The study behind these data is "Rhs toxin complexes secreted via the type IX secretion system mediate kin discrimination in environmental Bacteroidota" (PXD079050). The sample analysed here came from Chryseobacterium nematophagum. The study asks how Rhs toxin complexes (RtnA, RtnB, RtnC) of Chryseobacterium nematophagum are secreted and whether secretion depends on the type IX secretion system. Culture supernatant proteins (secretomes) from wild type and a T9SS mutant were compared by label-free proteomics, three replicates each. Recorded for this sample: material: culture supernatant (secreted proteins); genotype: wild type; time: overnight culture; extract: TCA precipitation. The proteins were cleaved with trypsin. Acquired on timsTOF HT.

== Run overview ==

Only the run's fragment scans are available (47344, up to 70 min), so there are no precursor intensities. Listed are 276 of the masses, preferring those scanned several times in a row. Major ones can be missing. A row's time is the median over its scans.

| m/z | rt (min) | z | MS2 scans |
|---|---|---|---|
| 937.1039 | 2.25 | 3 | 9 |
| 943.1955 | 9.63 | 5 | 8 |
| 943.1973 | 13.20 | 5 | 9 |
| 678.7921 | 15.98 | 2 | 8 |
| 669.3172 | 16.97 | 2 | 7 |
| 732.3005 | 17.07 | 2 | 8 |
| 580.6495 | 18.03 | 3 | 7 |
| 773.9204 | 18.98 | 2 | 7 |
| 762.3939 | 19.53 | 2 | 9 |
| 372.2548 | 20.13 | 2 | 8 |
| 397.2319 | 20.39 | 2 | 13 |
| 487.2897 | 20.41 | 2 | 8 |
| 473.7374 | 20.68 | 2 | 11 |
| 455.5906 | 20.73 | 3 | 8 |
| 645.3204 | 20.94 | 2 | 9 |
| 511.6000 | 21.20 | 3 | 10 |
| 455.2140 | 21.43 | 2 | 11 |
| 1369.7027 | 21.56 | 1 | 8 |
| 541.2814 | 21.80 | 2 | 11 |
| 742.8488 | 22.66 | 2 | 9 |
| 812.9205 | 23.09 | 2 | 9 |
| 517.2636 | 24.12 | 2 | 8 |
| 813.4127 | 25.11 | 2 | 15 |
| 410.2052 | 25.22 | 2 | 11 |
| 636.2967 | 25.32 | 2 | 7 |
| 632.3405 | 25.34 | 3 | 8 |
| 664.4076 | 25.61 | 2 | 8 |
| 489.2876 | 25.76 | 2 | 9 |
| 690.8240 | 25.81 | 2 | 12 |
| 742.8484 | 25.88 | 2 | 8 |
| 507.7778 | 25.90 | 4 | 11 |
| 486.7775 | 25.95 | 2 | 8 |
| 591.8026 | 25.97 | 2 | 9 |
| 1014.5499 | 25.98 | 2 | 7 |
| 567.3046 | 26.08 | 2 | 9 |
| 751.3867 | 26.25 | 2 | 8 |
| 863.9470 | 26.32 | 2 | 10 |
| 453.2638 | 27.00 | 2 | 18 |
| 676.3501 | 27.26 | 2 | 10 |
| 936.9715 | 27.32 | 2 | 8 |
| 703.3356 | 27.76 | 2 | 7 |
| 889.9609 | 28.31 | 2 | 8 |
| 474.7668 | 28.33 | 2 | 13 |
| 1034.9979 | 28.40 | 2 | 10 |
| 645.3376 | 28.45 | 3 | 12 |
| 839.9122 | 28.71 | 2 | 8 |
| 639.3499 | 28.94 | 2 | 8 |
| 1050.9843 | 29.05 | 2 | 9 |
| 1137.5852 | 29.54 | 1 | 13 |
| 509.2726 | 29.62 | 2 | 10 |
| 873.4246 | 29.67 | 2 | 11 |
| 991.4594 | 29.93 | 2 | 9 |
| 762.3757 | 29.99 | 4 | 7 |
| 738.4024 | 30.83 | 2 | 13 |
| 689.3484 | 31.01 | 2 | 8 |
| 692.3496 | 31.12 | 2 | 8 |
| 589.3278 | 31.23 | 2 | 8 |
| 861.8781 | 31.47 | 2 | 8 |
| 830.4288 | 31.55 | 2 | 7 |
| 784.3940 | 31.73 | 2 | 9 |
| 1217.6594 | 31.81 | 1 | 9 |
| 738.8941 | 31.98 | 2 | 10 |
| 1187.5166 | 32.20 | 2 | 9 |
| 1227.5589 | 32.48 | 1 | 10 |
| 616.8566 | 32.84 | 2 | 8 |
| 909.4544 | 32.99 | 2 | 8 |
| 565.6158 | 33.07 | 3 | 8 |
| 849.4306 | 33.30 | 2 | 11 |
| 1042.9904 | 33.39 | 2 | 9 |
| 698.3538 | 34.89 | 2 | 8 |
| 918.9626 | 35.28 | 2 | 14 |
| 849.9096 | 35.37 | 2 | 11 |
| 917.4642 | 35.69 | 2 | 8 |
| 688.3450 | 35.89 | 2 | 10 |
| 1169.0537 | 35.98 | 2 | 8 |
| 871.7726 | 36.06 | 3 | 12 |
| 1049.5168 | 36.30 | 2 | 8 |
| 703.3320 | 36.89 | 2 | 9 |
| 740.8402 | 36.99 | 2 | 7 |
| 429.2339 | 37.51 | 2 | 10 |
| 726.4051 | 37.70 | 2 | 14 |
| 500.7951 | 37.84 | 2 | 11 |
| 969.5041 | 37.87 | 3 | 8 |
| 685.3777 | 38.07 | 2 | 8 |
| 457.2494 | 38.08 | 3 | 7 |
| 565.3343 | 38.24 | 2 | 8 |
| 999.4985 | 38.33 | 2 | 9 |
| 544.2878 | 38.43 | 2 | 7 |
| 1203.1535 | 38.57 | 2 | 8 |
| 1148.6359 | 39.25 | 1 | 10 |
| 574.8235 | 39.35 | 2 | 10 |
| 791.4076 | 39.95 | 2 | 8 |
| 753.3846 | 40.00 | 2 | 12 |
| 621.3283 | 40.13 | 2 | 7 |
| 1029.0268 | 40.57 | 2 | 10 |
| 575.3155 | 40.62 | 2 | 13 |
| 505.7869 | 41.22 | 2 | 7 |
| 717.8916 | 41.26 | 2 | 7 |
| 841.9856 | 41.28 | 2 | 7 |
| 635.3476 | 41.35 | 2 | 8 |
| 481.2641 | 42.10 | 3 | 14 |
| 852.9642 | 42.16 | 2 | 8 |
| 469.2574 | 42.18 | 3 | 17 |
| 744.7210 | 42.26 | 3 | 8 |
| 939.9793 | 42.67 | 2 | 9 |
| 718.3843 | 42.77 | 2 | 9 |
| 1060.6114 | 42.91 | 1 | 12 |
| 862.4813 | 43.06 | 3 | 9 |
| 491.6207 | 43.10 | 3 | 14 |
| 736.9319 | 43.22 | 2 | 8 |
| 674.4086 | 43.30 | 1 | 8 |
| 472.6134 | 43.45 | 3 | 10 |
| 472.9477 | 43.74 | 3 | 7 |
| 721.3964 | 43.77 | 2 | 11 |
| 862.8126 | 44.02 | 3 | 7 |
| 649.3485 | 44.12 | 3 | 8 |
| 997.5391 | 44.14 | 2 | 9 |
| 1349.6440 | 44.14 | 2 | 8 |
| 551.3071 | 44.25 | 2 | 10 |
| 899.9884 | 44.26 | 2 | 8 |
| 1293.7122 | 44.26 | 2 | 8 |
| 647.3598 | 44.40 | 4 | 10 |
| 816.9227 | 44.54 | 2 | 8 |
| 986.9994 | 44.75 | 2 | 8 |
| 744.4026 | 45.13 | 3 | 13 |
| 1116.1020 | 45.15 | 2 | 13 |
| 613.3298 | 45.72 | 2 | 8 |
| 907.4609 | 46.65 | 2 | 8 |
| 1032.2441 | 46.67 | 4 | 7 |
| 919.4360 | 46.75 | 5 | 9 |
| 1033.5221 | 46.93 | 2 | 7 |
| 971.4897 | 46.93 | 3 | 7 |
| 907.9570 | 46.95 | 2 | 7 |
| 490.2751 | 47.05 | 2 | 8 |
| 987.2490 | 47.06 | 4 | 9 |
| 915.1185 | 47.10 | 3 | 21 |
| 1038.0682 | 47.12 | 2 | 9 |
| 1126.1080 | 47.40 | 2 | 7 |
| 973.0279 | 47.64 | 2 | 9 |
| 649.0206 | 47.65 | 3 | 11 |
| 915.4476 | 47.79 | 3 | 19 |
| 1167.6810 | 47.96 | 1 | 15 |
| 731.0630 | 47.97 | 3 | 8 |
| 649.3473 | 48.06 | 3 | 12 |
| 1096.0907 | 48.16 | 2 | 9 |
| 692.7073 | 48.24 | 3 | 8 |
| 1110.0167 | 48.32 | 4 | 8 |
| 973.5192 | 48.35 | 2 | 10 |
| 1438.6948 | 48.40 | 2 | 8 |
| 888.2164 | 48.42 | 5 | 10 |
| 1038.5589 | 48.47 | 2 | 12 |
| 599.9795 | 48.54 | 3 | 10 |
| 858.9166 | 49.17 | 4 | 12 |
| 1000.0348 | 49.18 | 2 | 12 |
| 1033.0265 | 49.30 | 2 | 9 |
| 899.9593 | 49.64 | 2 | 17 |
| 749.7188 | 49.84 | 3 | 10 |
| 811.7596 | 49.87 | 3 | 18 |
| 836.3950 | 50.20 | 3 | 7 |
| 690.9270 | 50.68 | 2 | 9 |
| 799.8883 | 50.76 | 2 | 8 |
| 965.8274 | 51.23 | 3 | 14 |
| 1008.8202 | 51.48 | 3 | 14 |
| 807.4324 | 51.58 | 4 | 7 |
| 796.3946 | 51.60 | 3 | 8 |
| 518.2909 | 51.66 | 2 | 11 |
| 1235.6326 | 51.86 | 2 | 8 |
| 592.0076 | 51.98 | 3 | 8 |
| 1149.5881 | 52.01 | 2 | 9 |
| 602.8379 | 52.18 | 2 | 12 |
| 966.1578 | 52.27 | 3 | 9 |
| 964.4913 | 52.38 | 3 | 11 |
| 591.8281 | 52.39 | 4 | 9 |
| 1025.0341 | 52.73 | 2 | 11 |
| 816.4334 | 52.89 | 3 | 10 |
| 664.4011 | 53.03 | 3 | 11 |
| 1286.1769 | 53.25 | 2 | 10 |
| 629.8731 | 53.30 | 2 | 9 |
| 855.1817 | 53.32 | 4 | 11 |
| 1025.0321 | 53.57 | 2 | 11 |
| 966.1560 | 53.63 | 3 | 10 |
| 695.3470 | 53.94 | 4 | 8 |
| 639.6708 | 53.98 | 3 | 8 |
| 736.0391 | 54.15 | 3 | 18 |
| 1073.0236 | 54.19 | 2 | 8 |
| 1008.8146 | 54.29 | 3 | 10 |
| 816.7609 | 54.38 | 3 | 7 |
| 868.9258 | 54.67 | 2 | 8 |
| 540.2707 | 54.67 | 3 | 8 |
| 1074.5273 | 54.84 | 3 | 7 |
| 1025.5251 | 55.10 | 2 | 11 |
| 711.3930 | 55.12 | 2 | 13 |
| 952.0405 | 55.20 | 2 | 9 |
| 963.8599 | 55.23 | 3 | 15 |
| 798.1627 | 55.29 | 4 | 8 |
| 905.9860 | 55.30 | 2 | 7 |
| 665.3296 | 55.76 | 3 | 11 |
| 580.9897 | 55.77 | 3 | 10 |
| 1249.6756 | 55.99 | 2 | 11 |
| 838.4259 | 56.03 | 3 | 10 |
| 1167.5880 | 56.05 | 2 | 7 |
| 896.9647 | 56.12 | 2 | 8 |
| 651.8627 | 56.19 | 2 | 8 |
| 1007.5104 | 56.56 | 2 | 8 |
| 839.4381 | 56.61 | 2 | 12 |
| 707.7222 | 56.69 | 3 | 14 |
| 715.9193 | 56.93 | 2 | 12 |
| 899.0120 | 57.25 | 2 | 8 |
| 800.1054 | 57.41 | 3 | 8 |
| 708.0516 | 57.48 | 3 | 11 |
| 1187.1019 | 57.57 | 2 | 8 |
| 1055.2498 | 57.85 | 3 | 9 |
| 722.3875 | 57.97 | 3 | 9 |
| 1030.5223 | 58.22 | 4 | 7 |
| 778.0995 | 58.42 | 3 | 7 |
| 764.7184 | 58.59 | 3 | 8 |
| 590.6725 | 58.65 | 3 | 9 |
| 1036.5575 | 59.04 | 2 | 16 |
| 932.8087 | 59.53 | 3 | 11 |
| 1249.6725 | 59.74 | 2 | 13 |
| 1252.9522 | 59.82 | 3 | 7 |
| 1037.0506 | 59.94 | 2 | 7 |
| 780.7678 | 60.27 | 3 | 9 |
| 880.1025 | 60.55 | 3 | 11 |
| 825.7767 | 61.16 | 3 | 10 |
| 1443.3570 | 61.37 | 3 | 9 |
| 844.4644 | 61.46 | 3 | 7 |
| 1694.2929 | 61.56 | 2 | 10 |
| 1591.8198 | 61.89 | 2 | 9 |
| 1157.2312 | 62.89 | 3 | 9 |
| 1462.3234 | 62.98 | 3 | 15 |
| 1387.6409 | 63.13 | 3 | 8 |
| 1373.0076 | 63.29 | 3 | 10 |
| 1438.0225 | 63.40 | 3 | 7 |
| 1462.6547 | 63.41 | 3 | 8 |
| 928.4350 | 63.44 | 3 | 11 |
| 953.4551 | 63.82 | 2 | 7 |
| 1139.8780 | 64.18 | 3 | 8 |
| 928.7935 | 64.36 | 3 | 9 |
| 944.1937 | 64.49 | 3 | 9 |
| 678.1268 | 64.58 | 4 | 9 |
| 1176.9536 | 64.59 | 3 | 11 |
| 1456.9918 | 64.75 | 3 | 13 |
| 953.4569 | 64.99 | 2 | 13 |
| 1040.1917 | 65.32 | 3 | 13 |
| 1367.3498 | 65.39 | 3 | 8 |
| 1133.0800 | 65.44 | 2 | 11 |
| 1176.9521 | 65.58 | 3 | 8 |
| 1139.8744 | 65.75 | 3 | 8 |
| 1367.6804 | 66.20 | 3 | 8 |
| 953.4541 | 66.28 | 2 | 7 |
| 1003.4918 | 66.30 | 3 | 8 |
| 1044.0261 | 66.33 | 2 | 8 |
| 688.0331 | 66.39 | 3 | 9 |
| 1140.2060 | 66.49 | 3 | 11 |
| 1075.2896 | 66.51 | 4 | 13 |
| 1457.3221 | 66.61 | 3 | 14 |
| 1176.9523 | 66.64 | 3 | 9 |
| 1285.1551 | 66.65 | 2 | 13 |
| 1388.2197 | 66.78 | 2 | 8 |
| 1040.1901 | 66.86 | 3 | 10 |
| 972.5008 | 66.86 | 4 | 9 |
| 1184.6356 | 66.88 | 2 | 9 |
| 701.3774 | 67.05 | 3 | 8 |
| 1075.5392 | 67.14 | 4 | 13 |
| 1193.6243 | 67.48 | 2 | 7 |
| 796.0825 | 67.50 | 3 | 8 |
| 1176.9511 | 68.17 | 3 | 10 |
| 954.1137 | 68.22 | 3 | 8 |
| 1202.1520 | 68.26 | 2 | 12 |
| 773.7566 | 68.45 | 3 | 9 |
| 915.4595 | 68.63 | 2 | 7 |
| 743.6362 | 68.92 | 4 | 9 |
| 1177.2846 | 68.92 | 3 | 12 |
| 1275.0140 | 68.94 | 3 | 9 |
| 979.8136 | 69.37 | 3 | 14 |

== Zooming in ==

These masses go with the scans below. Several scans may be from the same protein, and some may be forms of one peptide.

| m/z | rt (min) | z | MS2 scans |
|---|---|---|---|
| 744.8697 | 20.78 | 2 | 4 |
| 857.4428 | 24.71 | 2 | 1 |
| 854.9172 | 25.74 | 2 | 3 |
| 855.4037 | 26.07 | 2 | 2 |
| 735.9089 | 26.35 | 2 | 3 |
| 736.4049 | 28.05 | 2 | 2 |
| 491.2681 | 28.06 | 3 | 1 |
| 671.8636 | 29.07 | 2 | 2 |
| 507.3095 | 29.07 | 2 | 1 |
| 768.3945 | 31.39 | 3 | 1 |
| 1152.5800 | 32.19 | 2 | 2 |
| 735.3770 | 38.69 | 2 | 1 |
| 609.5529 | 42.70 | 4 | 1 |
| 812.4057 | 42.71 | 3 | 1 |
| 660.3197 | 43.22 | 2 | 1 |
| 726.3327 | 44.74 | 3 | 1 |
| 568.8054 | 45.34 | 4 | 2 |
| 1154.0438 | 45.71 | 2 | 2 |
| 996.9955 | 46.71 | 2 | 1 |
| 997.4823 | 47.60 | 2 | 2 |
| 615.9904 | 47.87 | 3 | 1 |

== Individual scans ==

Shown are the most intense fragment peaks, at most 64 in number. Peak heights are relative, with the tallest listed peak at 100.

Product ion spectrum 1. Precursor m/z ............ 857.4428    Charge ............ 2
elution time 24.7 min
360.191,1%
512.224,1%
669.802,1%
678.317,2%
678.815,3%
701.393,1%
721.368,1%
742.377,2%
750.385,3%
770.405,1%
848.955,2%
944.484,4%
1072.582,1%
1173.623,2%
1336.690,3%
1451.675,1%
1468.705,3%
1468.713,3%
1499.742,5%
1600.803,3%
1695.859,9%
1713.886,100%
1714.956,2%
Possible peptides:
- ITYYTKNENNNLVK, confident
Annotated peaks: {"b3-H2O": 360.19, "b11-NH3++": 669.80, "b11++": 678.32, "b11++ isotope": 678.82, "y6": 701.39, "y12++": 750.39, "b6": 770.41, "y8": 944.48, "y9": 1072.58, "y10": 1173.62, "y11": 1336.69, "b12-NH3": 1451.68, "b12": 1468.71, "y12": 1499.74, "y13": 1600.80, "prec": 1713.89}

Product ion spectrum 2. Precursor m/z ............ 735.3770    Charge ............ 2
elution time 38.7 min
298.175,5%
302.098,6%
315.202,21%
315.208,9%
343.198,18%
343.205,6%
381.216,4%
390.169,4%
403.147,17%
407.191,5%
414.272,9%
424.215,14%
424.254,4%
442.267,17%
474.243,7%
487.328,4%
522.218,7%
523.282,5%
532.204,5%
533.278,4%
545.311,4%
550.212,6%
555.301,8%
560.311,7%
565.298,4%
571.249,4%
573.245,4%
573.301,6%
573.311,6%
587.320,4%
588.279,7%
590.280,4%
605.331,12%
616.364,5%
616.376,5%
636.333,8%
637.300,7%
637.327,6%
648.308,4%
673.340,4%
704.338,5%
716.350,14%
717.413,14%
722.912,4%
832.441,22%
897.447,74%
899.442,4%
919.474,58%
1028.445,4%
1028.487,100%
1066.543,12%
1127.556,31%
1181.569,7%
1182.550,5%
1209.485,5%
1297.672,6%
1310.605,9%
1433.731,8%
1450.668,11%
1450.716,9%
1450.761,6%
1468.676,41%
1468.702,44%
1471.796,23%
Possible peptides:
- ATGLVMYPNVNYK, confident
Annotated peaks: {"a4": 315.20, "b4": 343.20, "y3-NH3": 407.19, "a5": 414.27, "y3": 424.22, "b5-H2O": 424.25, "b5": 442.27, "y4": 523.28, "a6": 545.31, "b6-H2O": 555.30, "b6": 573.31, "int. PNVNY": 588.28, "y5": 637.33, "y7": 897.45, "y8": 1028.49, "y9": 1127.56, "y11": 1297.67}

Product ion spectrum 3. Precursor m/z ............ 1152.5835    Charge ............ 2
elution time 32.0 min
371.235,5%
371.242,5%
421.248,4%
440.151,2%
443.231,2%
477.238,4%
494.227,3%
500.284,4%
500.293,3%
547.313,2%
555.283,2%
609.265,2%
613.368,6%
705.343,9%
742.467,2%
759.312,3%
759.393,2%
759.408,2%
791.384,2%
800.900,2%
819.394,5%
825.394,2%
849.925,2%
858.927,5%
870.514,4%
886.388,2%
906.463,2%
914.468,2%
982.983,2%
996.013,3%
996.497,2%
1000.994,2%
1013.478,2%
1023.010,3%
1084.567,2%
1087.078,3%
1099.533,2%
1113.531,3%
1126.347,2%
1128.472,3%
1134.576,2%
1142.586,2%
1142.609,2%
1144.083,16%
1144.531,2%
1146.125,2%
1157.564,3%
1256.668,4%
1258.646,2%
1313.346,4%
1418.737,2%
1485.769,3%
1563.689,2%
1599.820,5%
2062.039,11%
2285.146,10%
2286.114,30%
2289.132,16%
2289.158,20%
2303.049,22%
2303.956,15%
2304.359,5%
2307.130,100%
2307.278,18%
Possible peptides:
- LEAYIN[Deamidated]NTQNGGSAEKLEPVR, fairly confident
Annotated peaks: {"y3": 371.24, "b4": 477.24, "y4": 500.28, "y5": 613.37, "b6": 705.34, "b7": 819.39, "y7": 870.51, "y17++": 914.47, "y18++": 996.01, "y19-NH3++": 1023.01, "y11": 1142.61, "prec-NH3++": 1144.08, "b10-H2O": 1144.53, "y12": 1256.67, "y14": 1485.77, "b15": 1563.69, "y15": 1599.82, "y19": 2062.04}

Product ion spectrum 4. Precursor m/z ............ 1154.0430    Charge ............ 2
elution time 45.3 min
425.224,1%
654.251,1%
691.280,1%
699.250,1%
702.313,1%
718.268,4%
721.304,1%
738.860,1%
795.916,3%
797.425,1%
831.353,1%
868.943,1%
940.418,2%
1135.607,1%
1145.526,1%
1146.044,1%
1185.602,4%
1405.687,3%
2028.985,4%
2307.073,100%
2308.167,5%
Possible peptides:
- YDEYFLAGYSQGAHAAMATLK, fairly confident
Annotated peaks: {"b5": 718.27, "y15++": 738.86, "b6": 831.35, "y17++": 868.94, "prec-NH3++": 1145.53, "y12": 1185.60, "y14": 1405.69, "y19": 2028.99, "prec": 2307.07}

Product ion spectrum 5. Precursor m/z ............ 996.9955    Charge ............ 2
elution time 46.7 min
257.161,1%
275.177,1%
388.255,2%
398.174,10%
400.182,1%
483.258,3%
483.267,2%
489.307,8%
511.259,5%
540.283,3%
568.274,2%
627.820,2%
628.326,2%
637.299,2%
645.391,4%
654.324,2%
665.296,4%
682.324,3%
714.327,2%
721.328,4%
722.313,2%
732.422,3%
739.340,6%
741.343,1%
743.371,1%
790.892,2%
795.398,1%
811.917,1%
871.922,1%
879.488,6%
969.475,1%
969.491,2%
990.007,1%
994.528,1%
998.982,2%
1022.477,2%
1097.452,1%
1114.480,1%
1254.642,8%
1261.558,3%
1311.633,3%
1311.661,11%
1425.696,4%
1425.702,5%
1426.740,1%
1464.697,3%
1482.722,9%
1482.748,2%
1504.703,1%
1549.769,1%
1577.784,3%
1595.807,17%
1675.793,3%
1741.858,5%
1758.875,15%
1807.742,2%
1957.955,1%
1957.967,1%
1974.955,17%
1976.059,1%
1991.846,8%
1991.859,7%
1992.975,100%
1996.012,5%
Possible peptides:
- YAYLGNGPYDFSGVTLQK, confident
Annotated peaks: {"y2-H2O": 257.16, "y2": 275.18, "y3": 388.26, "b3": 398.17, "a4": 483.26, "y4": 489.31, "b4": 511.26, "a5": 540.28, "b5": 568.27, "y11++": 627.82, "y11++ isotope": 628.33, "y6": 645.39, "a6": 654.32, "b6-NH3": 665.30, "b6": 682.32, "b7-H2O": 721.33, "b7-NH3": 722.31, "y7": 732.42, "b7": 739.34, "y8": 879.49, "y9": 994.53, "b10-NH3": 1097.45, "b10": 1114.48, "y11": 1254.64, "b11": 1261.56, "y12": 1311.66, "y13": 1425.70, "y14-H2O": 1464.70, "y14": 1482.72, "b14": 1504.70, "y15-H2O": 1577.78, "y15": 1595.81, "y16-NH3": 1741.86, "y16": 1758.88, "prec": 1992.98}

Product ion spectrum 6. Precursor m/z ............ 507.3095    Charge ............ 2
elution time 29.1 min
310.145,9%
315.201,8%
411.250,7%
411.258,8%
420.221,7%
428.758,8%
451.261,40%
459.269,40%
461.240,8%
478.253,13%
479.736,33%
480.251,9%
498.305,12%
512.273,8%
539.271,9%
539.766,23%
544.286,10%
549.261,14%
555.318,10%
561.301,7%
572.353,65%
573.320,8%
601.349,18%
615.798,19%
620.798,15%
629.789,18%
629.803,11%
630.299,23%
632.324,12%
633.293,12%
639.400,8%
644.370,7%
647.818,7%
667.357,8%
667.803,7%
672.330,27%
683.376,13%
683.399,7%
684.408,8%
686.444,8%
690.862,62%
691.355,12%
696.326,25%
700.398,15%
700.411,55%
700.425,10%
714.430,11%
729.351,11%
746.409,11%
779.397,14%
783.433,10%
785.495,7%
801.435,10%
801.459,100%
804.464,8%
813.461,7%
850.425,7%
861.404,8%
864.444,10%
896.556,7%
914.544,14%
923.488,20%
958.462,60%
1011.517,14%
Possible peptides:
- VLTQLGVQR, confident
Annotated peaks: {"y4": 459.27, "prec-H2O++": 498.31, "y5": 572.35, "y6": 700.41, "y7": 801.46, "y8": 914.54}

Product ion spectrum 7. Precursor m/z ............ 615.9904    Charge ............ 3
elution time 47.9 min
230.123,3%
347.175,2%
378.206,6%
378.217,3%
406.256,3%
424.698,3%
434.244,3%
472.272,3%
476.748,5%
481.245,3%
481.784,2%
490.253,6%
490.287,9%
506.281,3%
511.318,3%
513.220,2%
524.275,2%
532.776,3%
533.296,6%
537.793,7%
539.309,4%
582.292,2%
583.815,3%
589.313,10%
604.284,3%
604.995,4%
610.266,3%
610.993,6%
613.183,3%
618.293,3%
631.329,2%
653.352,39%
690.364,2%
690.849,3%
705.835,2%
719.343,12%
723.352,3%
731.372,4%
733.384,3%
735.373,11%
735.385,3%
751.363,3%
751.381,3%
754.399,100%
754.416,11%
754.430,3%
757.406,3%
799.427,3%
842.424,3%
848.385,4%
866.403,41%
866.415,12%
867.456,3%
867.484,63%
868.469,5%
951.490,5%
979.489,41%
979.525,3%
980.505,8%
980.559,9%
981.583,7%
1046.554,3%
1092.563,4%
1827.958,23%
Possible peptides:
- FTKPYGGN[Deamidated]ILTYLTEK, confident
Annotated peaks: {"b8-H2O++": 424.70, "y7++": 434.24, "y4-H2O": 472.27, "b9-H2O++": 481.25, "y8-H2O++": 481.78, "b9++": 490.25, "y4": 490.29, "b10-H2O++": 537.79, "y5": 653.35, "b13++": 735.39, "b7": 751.38, "y6": 754.40, "y14++": 799.43, "b8-H2O": 848.39, "b8": 866.40, "y7": 867.48, "a9": 951.49, "b9": 979.49, "y8": 980.56, "b10": 1092.56}

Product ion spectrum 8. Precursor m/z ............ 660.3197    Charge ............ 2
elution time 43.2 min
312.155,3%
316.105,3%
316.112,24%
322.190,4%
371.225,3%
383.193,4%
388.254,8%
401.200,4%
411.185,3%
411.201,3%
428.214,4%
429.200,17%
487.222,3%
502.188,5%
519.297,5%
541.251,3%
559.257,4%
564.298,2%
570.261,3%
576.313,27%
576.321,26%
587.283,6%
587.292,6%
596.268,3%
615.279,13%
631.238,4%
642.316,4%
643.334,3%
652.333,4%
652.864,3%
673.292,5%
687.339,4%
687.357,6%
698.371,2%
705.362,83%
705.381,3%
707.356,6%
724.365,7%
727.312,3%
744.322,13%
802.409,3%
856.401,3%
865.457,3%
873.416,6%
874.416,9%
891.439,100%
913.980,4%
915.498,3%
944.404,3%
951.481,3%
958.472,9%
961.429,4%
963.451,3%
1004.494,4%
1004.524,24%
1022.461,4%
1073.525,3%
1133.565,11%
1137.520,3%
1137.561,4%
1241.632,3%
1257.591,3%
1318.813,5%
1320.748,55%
Possible peptides:
- ADELWEGMQIK, confident
Annotated peaks: {"b3": 316.11, "y3-NH3": 371.23, "y3": 388.25, "b4-H2O": 411.19, "b4": 429.20, "y4": 519.30, "y5": 576.32, "a5": 587.28, "b5": 615.28, "y6-H2O": 687.36, "y6": 705.36, "b6": 744.32, "y7-H2O": 873.42, "y7-NH3": 874.42, "y7": 891.44, "y8": 1004.52, "y9": 1133.57}

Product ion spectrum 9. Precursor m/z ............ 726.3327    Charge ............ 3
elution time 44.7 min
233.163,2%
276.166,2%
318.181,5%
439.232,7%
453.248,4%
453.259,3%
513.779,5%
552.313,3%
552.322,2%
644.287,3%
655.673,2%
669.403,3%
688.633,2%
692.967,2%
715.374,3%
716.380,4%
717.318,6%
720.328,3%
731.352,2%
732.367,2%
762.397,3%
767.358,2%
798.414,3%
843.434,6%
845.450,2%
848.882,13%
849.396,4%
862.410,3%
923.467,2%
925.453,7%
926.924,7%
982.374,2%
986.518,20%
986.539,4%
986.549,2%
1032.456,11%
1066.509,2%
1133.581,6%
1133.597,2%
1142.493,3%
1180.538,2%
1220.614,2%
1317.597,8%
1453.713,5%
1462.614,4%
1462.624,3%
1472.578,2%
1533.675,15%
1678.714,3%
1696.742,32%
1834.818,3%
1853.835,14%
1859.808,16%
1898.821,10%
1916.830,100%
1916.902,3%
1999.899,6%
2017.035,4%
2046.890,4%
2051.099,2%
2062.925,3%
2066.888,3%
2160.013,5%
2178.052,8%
Possible peptides:
- LFGYYTDHNGFM[Oxidation]YIYTR, confident
Annotated peaks: {"a2": 233.16, "y2": 276.17, "b3": 318.18, "y3": 439.23, "y4": 552.31, "y16+++": 688.63, "y5": 715.37, "prec-H2O+++": 720.33, "y12++": 767.36, "y6-CH4SO": 798.41, "y13++": 848.88, "y6": 862.41, "y16++": 1032.46, "y8": 1066.51, "y9": 1180.54, "y10": 1317.60, "b12": 1462.61, "y12": 1533.68, "y13-H2O": 1678.71, "y13": 1696.74, "y14": 1859.81, "y15-H2O": 1898.82, "y15": 1916.83, "y16-CH4SO": 1999.90, "y16-NH3": 2046.89}

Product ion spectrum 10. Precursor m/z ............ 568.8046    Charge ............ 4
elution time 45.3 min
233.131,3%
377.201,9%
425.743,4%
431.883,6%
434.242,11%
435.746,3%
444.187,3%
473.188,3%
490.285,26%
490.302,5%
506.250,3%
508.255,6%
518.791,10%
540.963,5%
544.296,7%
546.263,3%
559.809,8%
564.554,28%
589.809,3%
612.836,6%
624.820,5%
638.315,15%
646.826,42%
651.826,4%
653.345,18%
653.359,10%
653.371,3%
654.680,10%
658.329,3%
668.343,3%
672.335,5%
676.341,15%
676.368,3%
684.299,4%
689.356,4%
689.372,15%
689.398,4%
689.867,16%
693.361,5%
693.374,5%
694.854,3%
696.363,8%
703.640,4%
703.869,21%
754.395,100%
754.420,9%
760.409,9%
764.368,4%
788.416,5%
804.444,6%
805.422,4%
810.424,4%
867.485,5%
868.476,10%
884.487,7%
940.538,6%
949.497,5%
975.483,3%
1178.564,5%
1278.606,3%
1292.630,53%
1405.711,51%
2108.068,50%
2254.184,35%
Relative to scan 7, the neutral mass is about 426.24 Da heavier. Shared peaks include scan 7's y4, y5, y6, y7 and y7++. Shifted by that mass: that scan's b8 to 1292.63 (b12 here), b9 to 1405.71 (b13 here).
Possible peptides:
- GVDRFTKPYGGNILTYLTEK, fairly confident
Annotated peaks: {"y3": 377.20, "y7++": 434.24, "y4": 490.29, "prec-NH3++++": 564.55, "b11++": 589.81, "b12-NH3++": 638.32, "b12++": 646.83, "y5": 653.35, "b6-H2O": 658.33, "b6": 676.34, "b13-NH3++": 694.85, "y6": 754.40, "b7": 804.44, "b15++": 810.42, "y7": 867.49, "b12": 1292.63, "b13": 1405.71, "b19-H2O": 2108.07}

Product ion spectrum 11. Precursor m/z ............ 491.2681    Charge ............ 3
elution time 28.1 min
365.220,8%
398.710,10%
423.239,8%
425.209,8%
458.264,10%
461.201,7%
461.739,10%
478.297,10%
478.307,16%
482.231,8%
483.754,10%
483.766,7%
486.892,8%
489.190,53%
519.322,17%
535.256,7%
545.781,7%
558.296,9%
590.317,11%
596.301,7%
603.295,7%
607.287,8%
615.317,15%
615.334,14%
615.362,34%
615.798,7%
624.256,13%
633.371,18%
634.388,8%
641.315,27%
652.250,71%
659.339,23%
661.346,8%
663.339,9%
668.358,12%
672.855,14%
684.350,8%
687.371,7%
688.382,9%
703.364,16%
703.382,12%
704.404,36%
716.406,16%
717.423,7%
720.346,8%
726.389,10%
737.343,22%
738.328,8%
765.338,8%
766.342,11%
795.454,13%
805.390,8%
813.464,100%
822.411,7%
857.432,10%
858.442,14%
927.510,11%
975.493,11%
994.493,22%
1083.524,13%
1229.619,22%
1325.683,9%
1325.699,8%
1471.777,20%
Possible peptides:
- KLN[Deamidated]TSNPTHLAFK, leaning
Annotated peaks: {"y3": 365.22, "b4": 458.26, "y4": 478.31, "b10-NH3++": 545.78, "y10++": 558.30, "y11-NH3++": 607.29, "y5": 615.36, "y11++": 615.80, "b6-H2O": 641.32, "b6": 659.34, "b12++": 663.34, "y6": 716.41, "y7-H2O": 795.45, "y7": 813.46, "b8": 857.43, "y8": 927.51, "b9": 994.49, "b12": 1325.68}

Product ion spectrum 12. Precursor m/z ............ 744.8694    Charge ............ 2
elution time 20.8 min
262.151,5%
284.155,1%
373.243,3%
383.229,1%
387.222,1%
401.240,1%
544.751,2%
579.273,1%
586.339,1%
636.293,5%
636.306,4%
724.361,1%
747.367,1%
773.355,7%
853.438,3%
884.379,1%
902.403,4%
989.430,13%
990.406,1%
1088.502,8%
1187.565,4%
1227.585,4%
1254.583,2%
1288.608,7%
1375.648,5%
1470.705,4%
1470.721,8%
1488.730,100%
Possible peptides:
- LSTVVSEHGTTDSR, confident
Annotated peaks: {"y2": 262.15, "a4": 373.24, "b4-H2O": 383.23, "int. STVV": 387.22, "b4": 401.24, "y10++": 544.75, "y5": 579.27, "y6": 636.29, "y7": 773.36, "b8": 853.44, "y8-H2O": 884.38, "y8": 902.40, "y9": 989.43, "y10": 1088.50, "y11": 1187.57, "b12": 1227.59, "y12": 1288.61, "y13": 1375.65, "prec": 1488.73}

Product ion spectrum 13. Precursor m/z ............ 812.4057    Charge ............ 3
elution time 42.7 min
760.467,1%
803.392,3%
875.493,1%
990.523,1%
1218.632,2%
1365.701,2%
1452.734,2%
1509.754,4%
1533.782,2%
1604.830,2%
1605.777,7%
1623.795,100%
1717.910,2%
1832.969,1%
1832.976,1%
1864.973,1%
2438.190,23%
Possible peptides:
- YDEYFLAGYSQGAHAAMATLKK, tentative
Annotated peaks: {"y15": 1533.78, "y16": 1604.83, "y17": 1717.91, "y18": 1864.97}
Probably mixed in: NGSFDIDDRISLGSK, charge 2, m/z 812.40; its peaks: y7 760.47, y8 875.49, y9 990.52, y11 1218.63, y12 1365.70, y13 1452.73, y14 1509.75

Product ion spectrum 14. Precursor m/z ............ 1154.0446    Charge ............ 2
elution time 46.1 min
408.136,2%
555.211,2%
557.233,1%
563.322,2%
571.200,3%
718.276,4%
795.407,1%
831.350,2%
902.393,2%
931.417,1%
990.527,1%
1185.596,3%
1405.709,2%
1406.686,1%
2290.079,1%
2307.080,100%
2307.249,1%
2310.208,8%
The same precursor as scan 4. Recurring here: scan 4's b5, b6, y12 and y14.
Possible peptides:
- YDEYFLAGYSQGAHAAMATLK, fairly confident
Annotated peaks: {"b3": 408.14, "y5": 563.32, "b4": 571.20, "b5": 718.28, "y16++": 795.41, "b6": 831.35, "b7": 902.39, "y12": 1185.60, "y14": 1405.71, "prec": 2307.08}

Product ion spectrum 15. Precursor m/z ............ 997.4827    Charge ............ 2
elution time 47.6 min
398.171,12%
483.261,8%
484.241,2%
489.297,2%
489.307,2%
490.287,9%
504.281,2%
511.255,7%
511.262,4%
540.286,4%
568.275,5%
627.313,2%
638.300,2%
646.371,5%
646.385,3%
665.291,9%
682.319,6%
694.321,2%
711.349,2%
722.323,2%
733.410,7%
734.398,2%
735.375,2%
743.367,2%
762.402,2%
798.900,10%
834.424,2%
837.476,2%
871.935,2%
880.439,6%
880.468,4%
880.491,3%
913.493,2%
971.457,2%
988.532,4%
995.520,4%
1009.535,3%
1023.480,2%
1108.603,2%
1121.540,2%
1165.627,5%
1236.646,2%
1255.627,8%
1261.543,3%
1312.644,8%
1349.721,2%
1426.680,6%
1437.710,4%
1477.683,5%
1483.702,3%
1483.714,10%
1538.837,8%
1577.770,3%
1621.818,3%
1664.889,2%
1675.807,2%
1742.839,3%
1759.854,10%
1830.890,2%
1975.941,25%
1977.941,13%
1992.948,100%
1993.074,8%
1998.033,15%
Relative to scan 5, the neutral mass is about 0.97 Da heavier. The peaks in common include scan 5's b3, b4, b5, b6 and b11. Shifted by that mass: scan 5's y4 to 490.29, y6 to 646.37, y7 to 733.41, y8 to 880.47, y11 to 1255.63.
Possible peptides:
- YAYLGNGPYDFSGVTLQ[Deamidated]K, fairly confident
Annotated peaks: {"b3": 398.17, "a4": 483.26, "y4": 490.29, "b4": 511.26, "a5": 540.29, "b5": 568.28, "y6": 646.37, "b6-NH3": 665.29, "b6": 682.32, "b7-NH3": 722.32, "y7": 733.41, "y15++": 798.90, "y16++": 880.44, "y8": 880.47, "y11": 1255.63, "b11": 1261.54, "y12": 1312.64, "y13": 1426.68, "y14": 1483.70, "y16-NH3": 1742.84, "y16": 1759.85, "y17": 1830.89}

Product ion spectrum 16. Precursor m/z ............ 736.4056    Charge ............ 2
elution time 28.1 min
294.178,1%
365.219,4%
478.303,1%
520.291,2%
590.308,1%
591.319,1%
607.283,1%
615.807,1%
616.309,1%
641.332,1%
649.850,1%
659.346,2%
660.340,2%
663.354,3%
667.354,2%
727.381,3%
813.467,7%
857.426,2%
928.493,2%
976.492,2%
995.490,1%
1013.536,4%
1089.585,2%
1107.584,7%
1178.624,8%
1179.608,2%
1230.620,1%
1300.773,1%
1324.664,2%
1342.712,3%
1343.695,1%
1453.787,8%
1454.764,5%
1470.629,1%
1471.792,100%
Possible peptides:
- KLNTSN[Deamidated]PTHLAFK, fairly confident
- KLN[Deamidated]TSNPTHLAFK, doubtful
Annotated peaks for the leading candidate: {"y2": 294.18, "y3": 365.22, "y4": 478.30, "int. PTHLA": 520.29, "y11++": 615.81, "y11++ isotope": 616.31, "b6-H2O": 641.33, "b6": 659.35, "b12++": 663.35, "int. PTHLAF": 667.35, "prec-H2O++": 727.38, "y7": 813.47, "b8": 857.43, "y8": 928.49, "b9-H2O": 976.49, "b10-H2O": 1089.59, "b10": 1107.58, "b11": 1178.62, "y11": 1230.62, "y12": 1343.70, "prec": 1471.79}

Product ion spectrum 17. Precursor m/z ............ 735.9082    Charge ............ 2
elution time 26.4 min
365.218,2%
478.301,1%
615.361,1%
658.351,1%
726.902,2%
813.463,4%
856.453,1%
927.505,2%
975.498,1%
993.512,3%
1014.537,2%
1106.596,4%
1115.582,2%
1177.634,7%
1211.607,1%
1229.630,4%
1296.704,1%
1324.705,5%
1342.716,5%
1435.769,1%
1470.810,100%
Against scan 16, this peptide measures about 0.99 Da lighter. Recurring here: that scan's y3, y4 and y7. Shifted by that mass: scan 16's b6 to 658.35, b10 to 1106.60, b11 to 1177.63, y8 to 927.51, y11 to 1229.63.
Possible peptides:
- KLNTSNPTHLAFK, confident
Annotated peaks: {"y3": 365.22, "y4": 478.30, "y5": 615.36, "b6": 658.35, "prec-H2O++": 726.90, "y7": 813.46, "b8": 856.45, "y8": 927.51, "b9-H2O": 975.50, "b9": 993.51, "y9": 1014.54, "b10": 1106.60, "y10": 1115.58, "b11": 1177.63, "y11-H2O": 1211.61, "y11": 1229.63, "a12": 1296.70, "b12": 1324.71, "y12": 1342.72, "prec": 1470.81}

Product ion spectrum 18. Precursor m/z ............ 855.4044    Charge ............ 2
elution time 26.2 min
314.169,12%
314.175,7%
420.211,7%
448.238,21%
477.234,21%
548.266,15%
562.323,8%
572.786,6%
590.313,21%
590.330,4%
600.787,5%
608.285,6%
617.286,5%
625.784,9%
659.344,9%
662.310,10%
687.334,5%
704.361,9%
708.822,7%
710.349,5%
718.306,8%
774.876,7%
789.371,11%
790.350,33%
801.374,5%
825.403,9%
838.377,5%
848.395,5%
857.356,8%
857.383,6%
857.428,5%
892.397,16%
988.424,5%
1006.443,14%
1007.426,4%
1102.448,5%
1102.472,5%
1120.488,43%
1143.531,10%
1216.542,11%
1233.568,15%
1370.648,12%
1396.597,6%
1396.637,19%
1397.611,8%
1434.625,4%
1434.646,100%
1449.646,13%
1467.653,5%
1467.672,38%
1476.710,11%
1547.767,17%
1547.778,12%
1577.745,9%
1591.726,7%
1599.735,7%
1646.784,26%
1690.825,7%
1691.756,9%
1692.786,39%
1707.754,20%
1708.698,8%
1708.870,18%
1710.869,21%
Against scan 3, the neutral mass is about 594.36 Da lighter. Recurring here: that scan's b4. Shifted by that mass, divided by the ion's charge: scan 3's y12 to 662.31 (y7 here), y17++ to 617.29 (y12++ here), y19 to 1467.67 (y14 here).
Possible peptides:
- LEAYINNTQ[Deamidated]NGGSAEK, leaning
- LEAYINNTQN[Deamidated]GGSAEK, doubtful
Annotated peaks for the leading candidate: {"b3": 314.17, "b4": 477.23, "y6": 548.27, "a5": 562.32, "b5": 590.31, "y12-H2O++": 608.29, "y12++": 617.29, "y7": 662.31, "b6-NH3": 687.33, "b6": 704.36, "y15-NH3++": 790.35, "b7-NH3": 801.37, "y9": 892.40, "y10-H2O": 988.42, "y10": 1006.44, "y11-H2O": 1102.47, "y11": 1120.49, "y12-NH3": 1216.54, "y12": 1233.57, "y13": 1396.64, "b14": 1434.65, "y14-H2O": 1449.65, "y14": 1467.67}

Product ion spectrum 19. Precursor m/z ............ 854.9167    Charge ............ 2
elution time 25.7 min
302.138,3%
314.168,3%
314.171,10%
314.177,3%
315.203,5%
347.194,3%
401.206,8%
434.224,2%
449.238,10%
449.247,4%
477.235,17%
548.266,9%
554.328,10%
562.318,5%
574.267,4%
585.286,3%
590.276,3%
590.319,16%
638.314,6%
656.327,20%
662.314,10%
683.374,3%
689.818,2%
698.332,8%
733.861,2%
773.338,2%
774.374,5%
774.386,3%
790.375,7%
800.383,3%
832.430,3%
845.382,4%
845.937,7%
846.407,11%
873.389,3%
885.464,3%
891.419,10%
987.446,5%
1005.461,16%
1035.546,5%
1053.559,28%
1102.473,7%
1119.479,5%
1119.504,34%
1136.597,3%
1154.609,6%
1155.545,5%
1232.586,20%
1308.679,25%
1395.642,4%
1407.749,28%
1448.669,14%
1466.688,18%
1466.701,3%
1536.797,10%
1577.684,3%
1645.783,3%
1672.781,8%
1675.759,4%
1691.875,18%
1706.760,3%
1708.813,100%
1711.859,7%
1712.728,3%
Against scan 3, this peptide measures about 595.33 Da lighter. Shared peaks include scan 3's b4. Shifted by that mass, divided by the ion's charge: that scan's y18++ to 698.33 (y13++ here), y19 to 1466.69 (y14 here).
Possible peptides:
- LEAYINNTQNGGSAEK, confident
Annotated peaks: {"b3": 314.17, "y3": 347.19, "y4": 434.22, "a4": 449.24, "b4": 477.24, "y6": 548.27, "b5": 590.32, "y7": 662.31, "y13-NH3++": 689.82, "y13++": 698.33, "y8-NH3": 773.34, "y8": 790.38, "prec-NH3++": 846.41, "y9": 891.42, "y10-H2O": 987.45, "y10": 1005.46, "y11-NH3": 1102.47, "y11": 1119.50, "y12": 1232.59, "y13": 1395.64, "y14-H2O": 1448.67, "y14": 1466.69, "prec": 1708.81}

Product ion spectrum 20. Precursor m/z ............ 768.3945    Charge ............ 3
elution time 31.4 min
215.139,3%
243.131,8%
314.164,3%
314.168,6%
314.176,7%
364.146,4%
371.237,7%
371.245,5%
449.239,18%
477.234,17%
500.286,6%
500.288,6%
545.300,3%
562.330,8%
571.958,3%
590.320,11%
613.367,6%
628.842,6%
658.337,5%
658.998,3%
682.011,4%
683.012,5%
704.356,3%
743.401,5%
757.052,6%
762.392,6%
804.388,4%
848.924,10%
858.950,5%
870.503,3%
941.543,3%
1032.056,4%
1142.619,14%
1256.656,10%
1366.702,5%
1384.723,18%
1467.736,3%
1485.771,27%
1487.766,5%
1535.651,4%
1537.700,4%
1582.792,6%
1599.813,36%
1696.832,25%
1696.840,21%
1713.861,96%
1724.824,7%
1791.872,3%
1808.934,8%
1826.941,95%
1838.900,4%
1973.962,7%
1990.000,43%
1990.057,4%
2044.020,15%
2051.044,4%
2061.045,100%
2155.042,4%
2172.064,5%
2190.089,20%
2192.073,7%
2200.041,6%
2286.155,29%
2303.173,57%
Relative to scan 3, the neutral mass is about 0.99 Da lighter. Recurring here: that scan's y3, y4, y5, y7, y11, y12, y14 and y15. Moved by the same mass: that scan's b6 to 704.36, y19 to 2061.05.
Possible peptides:
- LEAYINNTQNGGSAEKLEPVR, confident
Annotated peaks: {"a2": 215.14, "b2": 243.13, "b3": 314.17, "y3": 371.24, "a4": 449.24, "b4": 477.23, "y4": 500.29, "b5": 590.32, "y5": 613.37, "y12++": 628.84, "b6": 704.36, "prec-H2O+++": 762.39, "y16-NH3++": 848.92, "y7": 870.50, "y8": 941.54, "y11": 1142.62, "y12": 1256.66, "y13-H2O": 1366.70, "y13": 1384.72, "y14-H2O": 1467.74, "y14": 1485.77, "y15-NH3": 1582.79, "y15": 1599.81, "y16-NH3": 1696.83, "y16": 1713.86, "y17-H2O": 1808.93, "y17": 1826.94, "y18": 1990.00, "y19-NH3": 2044.02, "y19": 2061.05, "y20-H2O": 2172.06, "y20": 2190.09, "prec": 2303.17}

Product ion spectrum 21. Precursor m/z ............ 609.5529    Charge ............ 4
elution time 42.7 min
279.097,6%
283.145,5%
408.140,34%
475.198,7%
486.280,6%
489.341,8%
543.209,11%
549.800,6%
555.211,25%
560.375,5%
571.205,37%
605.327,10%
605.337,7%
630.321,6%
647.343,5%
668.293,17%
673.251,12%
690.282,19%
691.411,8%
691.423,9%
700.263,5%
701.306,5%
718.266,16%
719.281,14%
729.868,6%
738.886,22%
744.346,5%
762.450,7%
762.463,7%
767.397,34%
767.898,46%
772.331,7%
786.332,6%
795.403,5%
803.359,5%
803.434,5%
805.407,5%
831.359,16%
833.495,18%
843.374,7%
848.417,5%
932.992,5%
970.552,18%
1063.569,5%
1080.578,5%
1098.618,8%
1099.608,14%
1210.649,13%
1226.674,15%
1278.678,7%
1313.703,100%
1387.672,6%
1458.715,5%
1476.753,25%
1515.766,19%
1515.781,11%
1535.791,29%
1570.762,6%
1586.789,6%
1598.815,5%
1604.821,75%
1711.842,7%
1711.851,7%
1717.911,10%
Against scan 14, this peptide measures about 128.11 Da heavier. Shared peaks include that scan's b3, b4, b5 and b6. Moved by the same mass: scan 14's y12 to 1313.70 (y13 here).
Possible peptides:
- YDEYFLAGYSQGAHAAMATLKK, confident
Annotated peaks: {"b2": 279.10, "b3": 408.14, "y4": 489.34, "a4": 543.21, "y11++": 549.80, "int. DEYF": 555.21, "y5": 560.38, "b4": 571.21, "y12-NH3++": 605.33, "a5": 690.28, "y6": 691.41, "b5-H2O": 700.26, "b5": 718.27, "y14++": 738.89, "y7": 762.45, "y15++": 767.40, "y15++ isotope": 767.90, "a6": 803.36, "b6": 831.36, "y8": 833.50, "y18++": 932.99, "y9": 970.55, "y11": 1098.62, "y12": 1226.67, "y13": 1313.70, "y14": 1476.75, "y15-H2O": 1515.77, "y16": 1604.82, "y17": 1717.91}

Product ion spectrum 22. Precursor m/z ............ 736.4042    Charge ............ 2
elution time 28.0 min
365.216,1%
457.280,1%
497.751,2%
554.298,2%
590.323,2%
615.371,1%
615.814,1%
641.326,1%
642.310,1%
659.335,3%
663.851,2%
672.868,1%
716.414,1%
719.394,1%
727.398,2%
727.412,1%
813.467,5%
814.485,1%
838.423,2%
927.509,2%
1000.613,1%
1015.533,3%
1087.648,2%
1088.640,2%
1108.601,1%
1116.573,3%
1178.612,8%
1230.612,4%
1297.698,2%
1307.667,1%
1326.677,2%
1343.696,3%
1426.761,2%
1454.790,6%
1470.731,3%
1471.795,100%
Possible peptides:
- KLNTSN[Deamidated]PTHLAFK, doubtful
Annotated peaks: {"y3": 365.22, "b4": 457.28, "b9++": 497.75, "b10++": 554.30, "y5": 615.37, "y11++": 615.81, "b6-H2O": 641.33, "b6-NH3": 642.31, "b6": 659.34, "y12-NH3++": 663.85, "y6": 716.41, "prec-H2O++": 727.40, "y7": 813.47, "y9": 1015.53, "y10": 1116.57, "b11": 1178.61, "y11": 1230.61, "b12-H2O": 1307.67, "y12-NH3": 1326.68, "y12": 1343.70, "prec": 1471.80}

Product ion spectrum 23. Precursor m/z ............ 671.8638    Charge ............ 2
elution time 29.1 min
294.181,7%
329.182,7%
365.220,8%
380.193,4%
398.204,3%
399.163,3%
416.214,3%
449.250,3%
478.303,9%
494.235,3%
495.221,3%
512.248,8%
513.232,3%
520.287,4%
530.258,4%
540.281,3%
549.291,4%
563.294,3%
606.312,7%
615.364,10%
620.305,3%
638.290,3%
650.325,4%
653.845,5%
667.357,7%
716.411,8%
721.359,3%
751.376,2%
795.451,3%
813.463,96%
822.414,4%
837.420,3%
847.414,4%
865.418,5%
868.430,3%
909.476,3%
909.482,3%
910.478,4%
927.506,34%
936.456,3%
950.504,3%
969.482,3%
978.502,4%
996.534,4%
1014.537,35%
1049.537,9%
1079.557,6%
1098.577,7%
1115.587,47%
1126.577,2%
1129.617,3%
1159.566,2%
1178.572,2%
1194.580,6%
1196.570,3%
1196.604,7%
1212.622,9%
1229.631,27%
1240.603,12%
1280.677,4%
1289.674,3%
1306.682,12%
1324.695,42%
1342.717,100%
Compared with scan 17, the neutral mass is about 128.09 Da lighter. The peaks in common include scan 17's y3, y4, y5, y7, y8, y9, y10 and y11. Moved by the same mass: scan 17's b6 to 530.26 (b5 here), b9 to 865.42 (b8 here), b10 to 978.50 (b9 here), b11 to 1049.54 (b10 here), b12 to 1196.60 (b11 here).
Possible peptides:
- LNTSNPTHLAFK, confident
Annotated peaks: {"y2": 294.18, "b3": 329.18, "y3": 365.22, "b4-H2O": 398.20, "b4": 416.21, "int. PTHL": 449.25, "y4": 478.30, "b5-H2O": 512.25, "b5-NH3": 513.23, "int. PTHLA": 520.29, "b5": 530.26, "y10-H2O++": 549.29, "y11-H2O++": 606.31, "y5": 615.36, "int. PTHLAF": 667.36, "y6": 716.41, "y7-H2O": 795.45, "y7": 813.46, "a8": 837.42, "b8-H2O": 847.41, "b8": 865.42, "y8-NH3": 910.48, "y8": 927.51, "a9": 950.50, "b9": 978.50, "y9-H2O": 996.53, "y9": 1014.54, "b10": 1049.54, "y10": 1115.59, "b11": 1196.60, "y11": 1229.63, "prec": 1342.72}

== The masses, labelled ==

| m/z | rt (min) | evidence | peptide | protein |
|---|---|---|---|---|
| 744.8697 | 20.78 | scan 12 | LSTVVSEHGTTDSR | T9SS C-terminal target domain-containing protein (A0A3M7LEH2) |
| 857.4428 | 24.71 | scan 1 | ITYYTKNENNNLVK | T9SS C-terminal target domain-containing protein (A0A3M7LEH2) |
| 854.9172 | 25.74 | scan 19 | LEAYINNTQNGGSAEK | Uncharacterized protein (A0A3M7L8Y0) |
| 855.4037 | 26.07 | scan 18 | LEAYINNTQ[Deamidated]NGGSAEK (site uncertain) | Uncharacterized protein (A0A3M7L8Y0) |
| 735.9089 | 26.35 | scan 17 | KLNTSNPTHLAFK | T9SS C-terminal target domain-containing protein (A0A3M7LEH2) |
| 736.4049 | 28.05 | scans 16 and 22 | KLNTSN[Deamidated]PTHLAFK (site uncertain) | T9SS C-terminal target domain-containing protein (A0A3M7LEH2) |
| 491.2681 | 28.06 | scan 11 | KLN[Deamidated]TSNPTHLAFK (uncertain) | T9SS C-terminal target domain-containing protein (A0A3M7LEH2), if the peptide is right |
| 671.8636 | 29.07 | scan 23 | LNTSNPTHLAFK | T9SS C-terminal target domain-containing protein (A0A3M7LEH2) |
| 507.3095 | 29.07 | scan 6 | VLTQLGVQR | T9SS C-terminal target domain-containing protein (A0A3M7LEH2) |
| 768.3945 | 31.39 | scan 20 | LEAYINNTQNGGSAEKLEPVR | Uncharacterized protein (A0A3M7L8Y0) |
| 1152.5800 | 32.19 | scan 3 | LEAYIN[Deamidated]NTQNGGSAEKLEPVR | Uncharacterized protein (A0A3M7L8Y0) |
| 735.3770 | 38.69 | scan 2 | ATGLVMYPNVNYK | T9SS C-terminal target domain-containing protein (A0A3M7LEH2) |
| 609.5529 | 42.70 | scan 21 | YDEYFLAGYSQGAHAAMATLKK | T9SS C-terminal target domain-containing protein (A0A3M7LEH2) |
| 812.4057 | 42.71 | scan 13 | YDEYFLAGYSQGAHAAMATLKK (uncertain) | T9SS C-terminal target domain-containing protein (A0A3M7LEH2), if the peptide is right |
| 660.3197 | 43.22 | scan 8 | ADELWEGMQIK | Uncharacterized protein (A0A3M7L8Y0) |
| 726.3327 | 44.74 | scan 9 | LFGYYTDHNGFM[Oxidation]YIYTR | Uncharacterized protein (A0A3M7L8Y0) |
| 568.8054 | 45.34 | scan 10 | GVDRFTKPYGGNILTYLTEK | Uncharacterized protein (A0A3M7L8Y0) |
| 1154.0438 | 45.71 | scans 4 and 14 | YDEYFLAGYSQGAHAAMATLK | T9SS C-terminal target domain-containing protein (A0A3M7LEH2) |
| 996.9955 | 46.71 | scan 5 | YAYLGNGPYDFSGVTLQK | T9SS C-terminal target domain-containing protein (A0A3M7LEH2) |
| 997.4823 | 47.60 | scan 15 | YAYLGNGPYDFSGVTLQ[Deamidated]K | T9SS C-terminal target domain-containing protein (A0A3M7LEH2) |
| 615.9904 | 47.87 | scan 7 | FTKPYGGN[Deamidated]ILTYLTEK | Uncharacterized protein (A0A3M7L8Y0) |

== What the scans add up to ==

- Scans 1, 2, 4, 5, 6, 12, 14, 15, 16, 17, 21 and 23: 9 peptides of T9SS C-terminal target domain-containing protein (D1632_09960, A0A3M7LEH2). These scans cover residues 70-110 and 175-235 of its 651 residues. Scans 11, 13 and 22 may belong here too.
- Scans 3, 7, 8, 9, 10, 18, 19 and 20: 6 peptides of Uncharacterized protein (D1632_12735, A0A3M7L8Y0). These scans cover residues 538-574 and 580-611 of its 635 residues.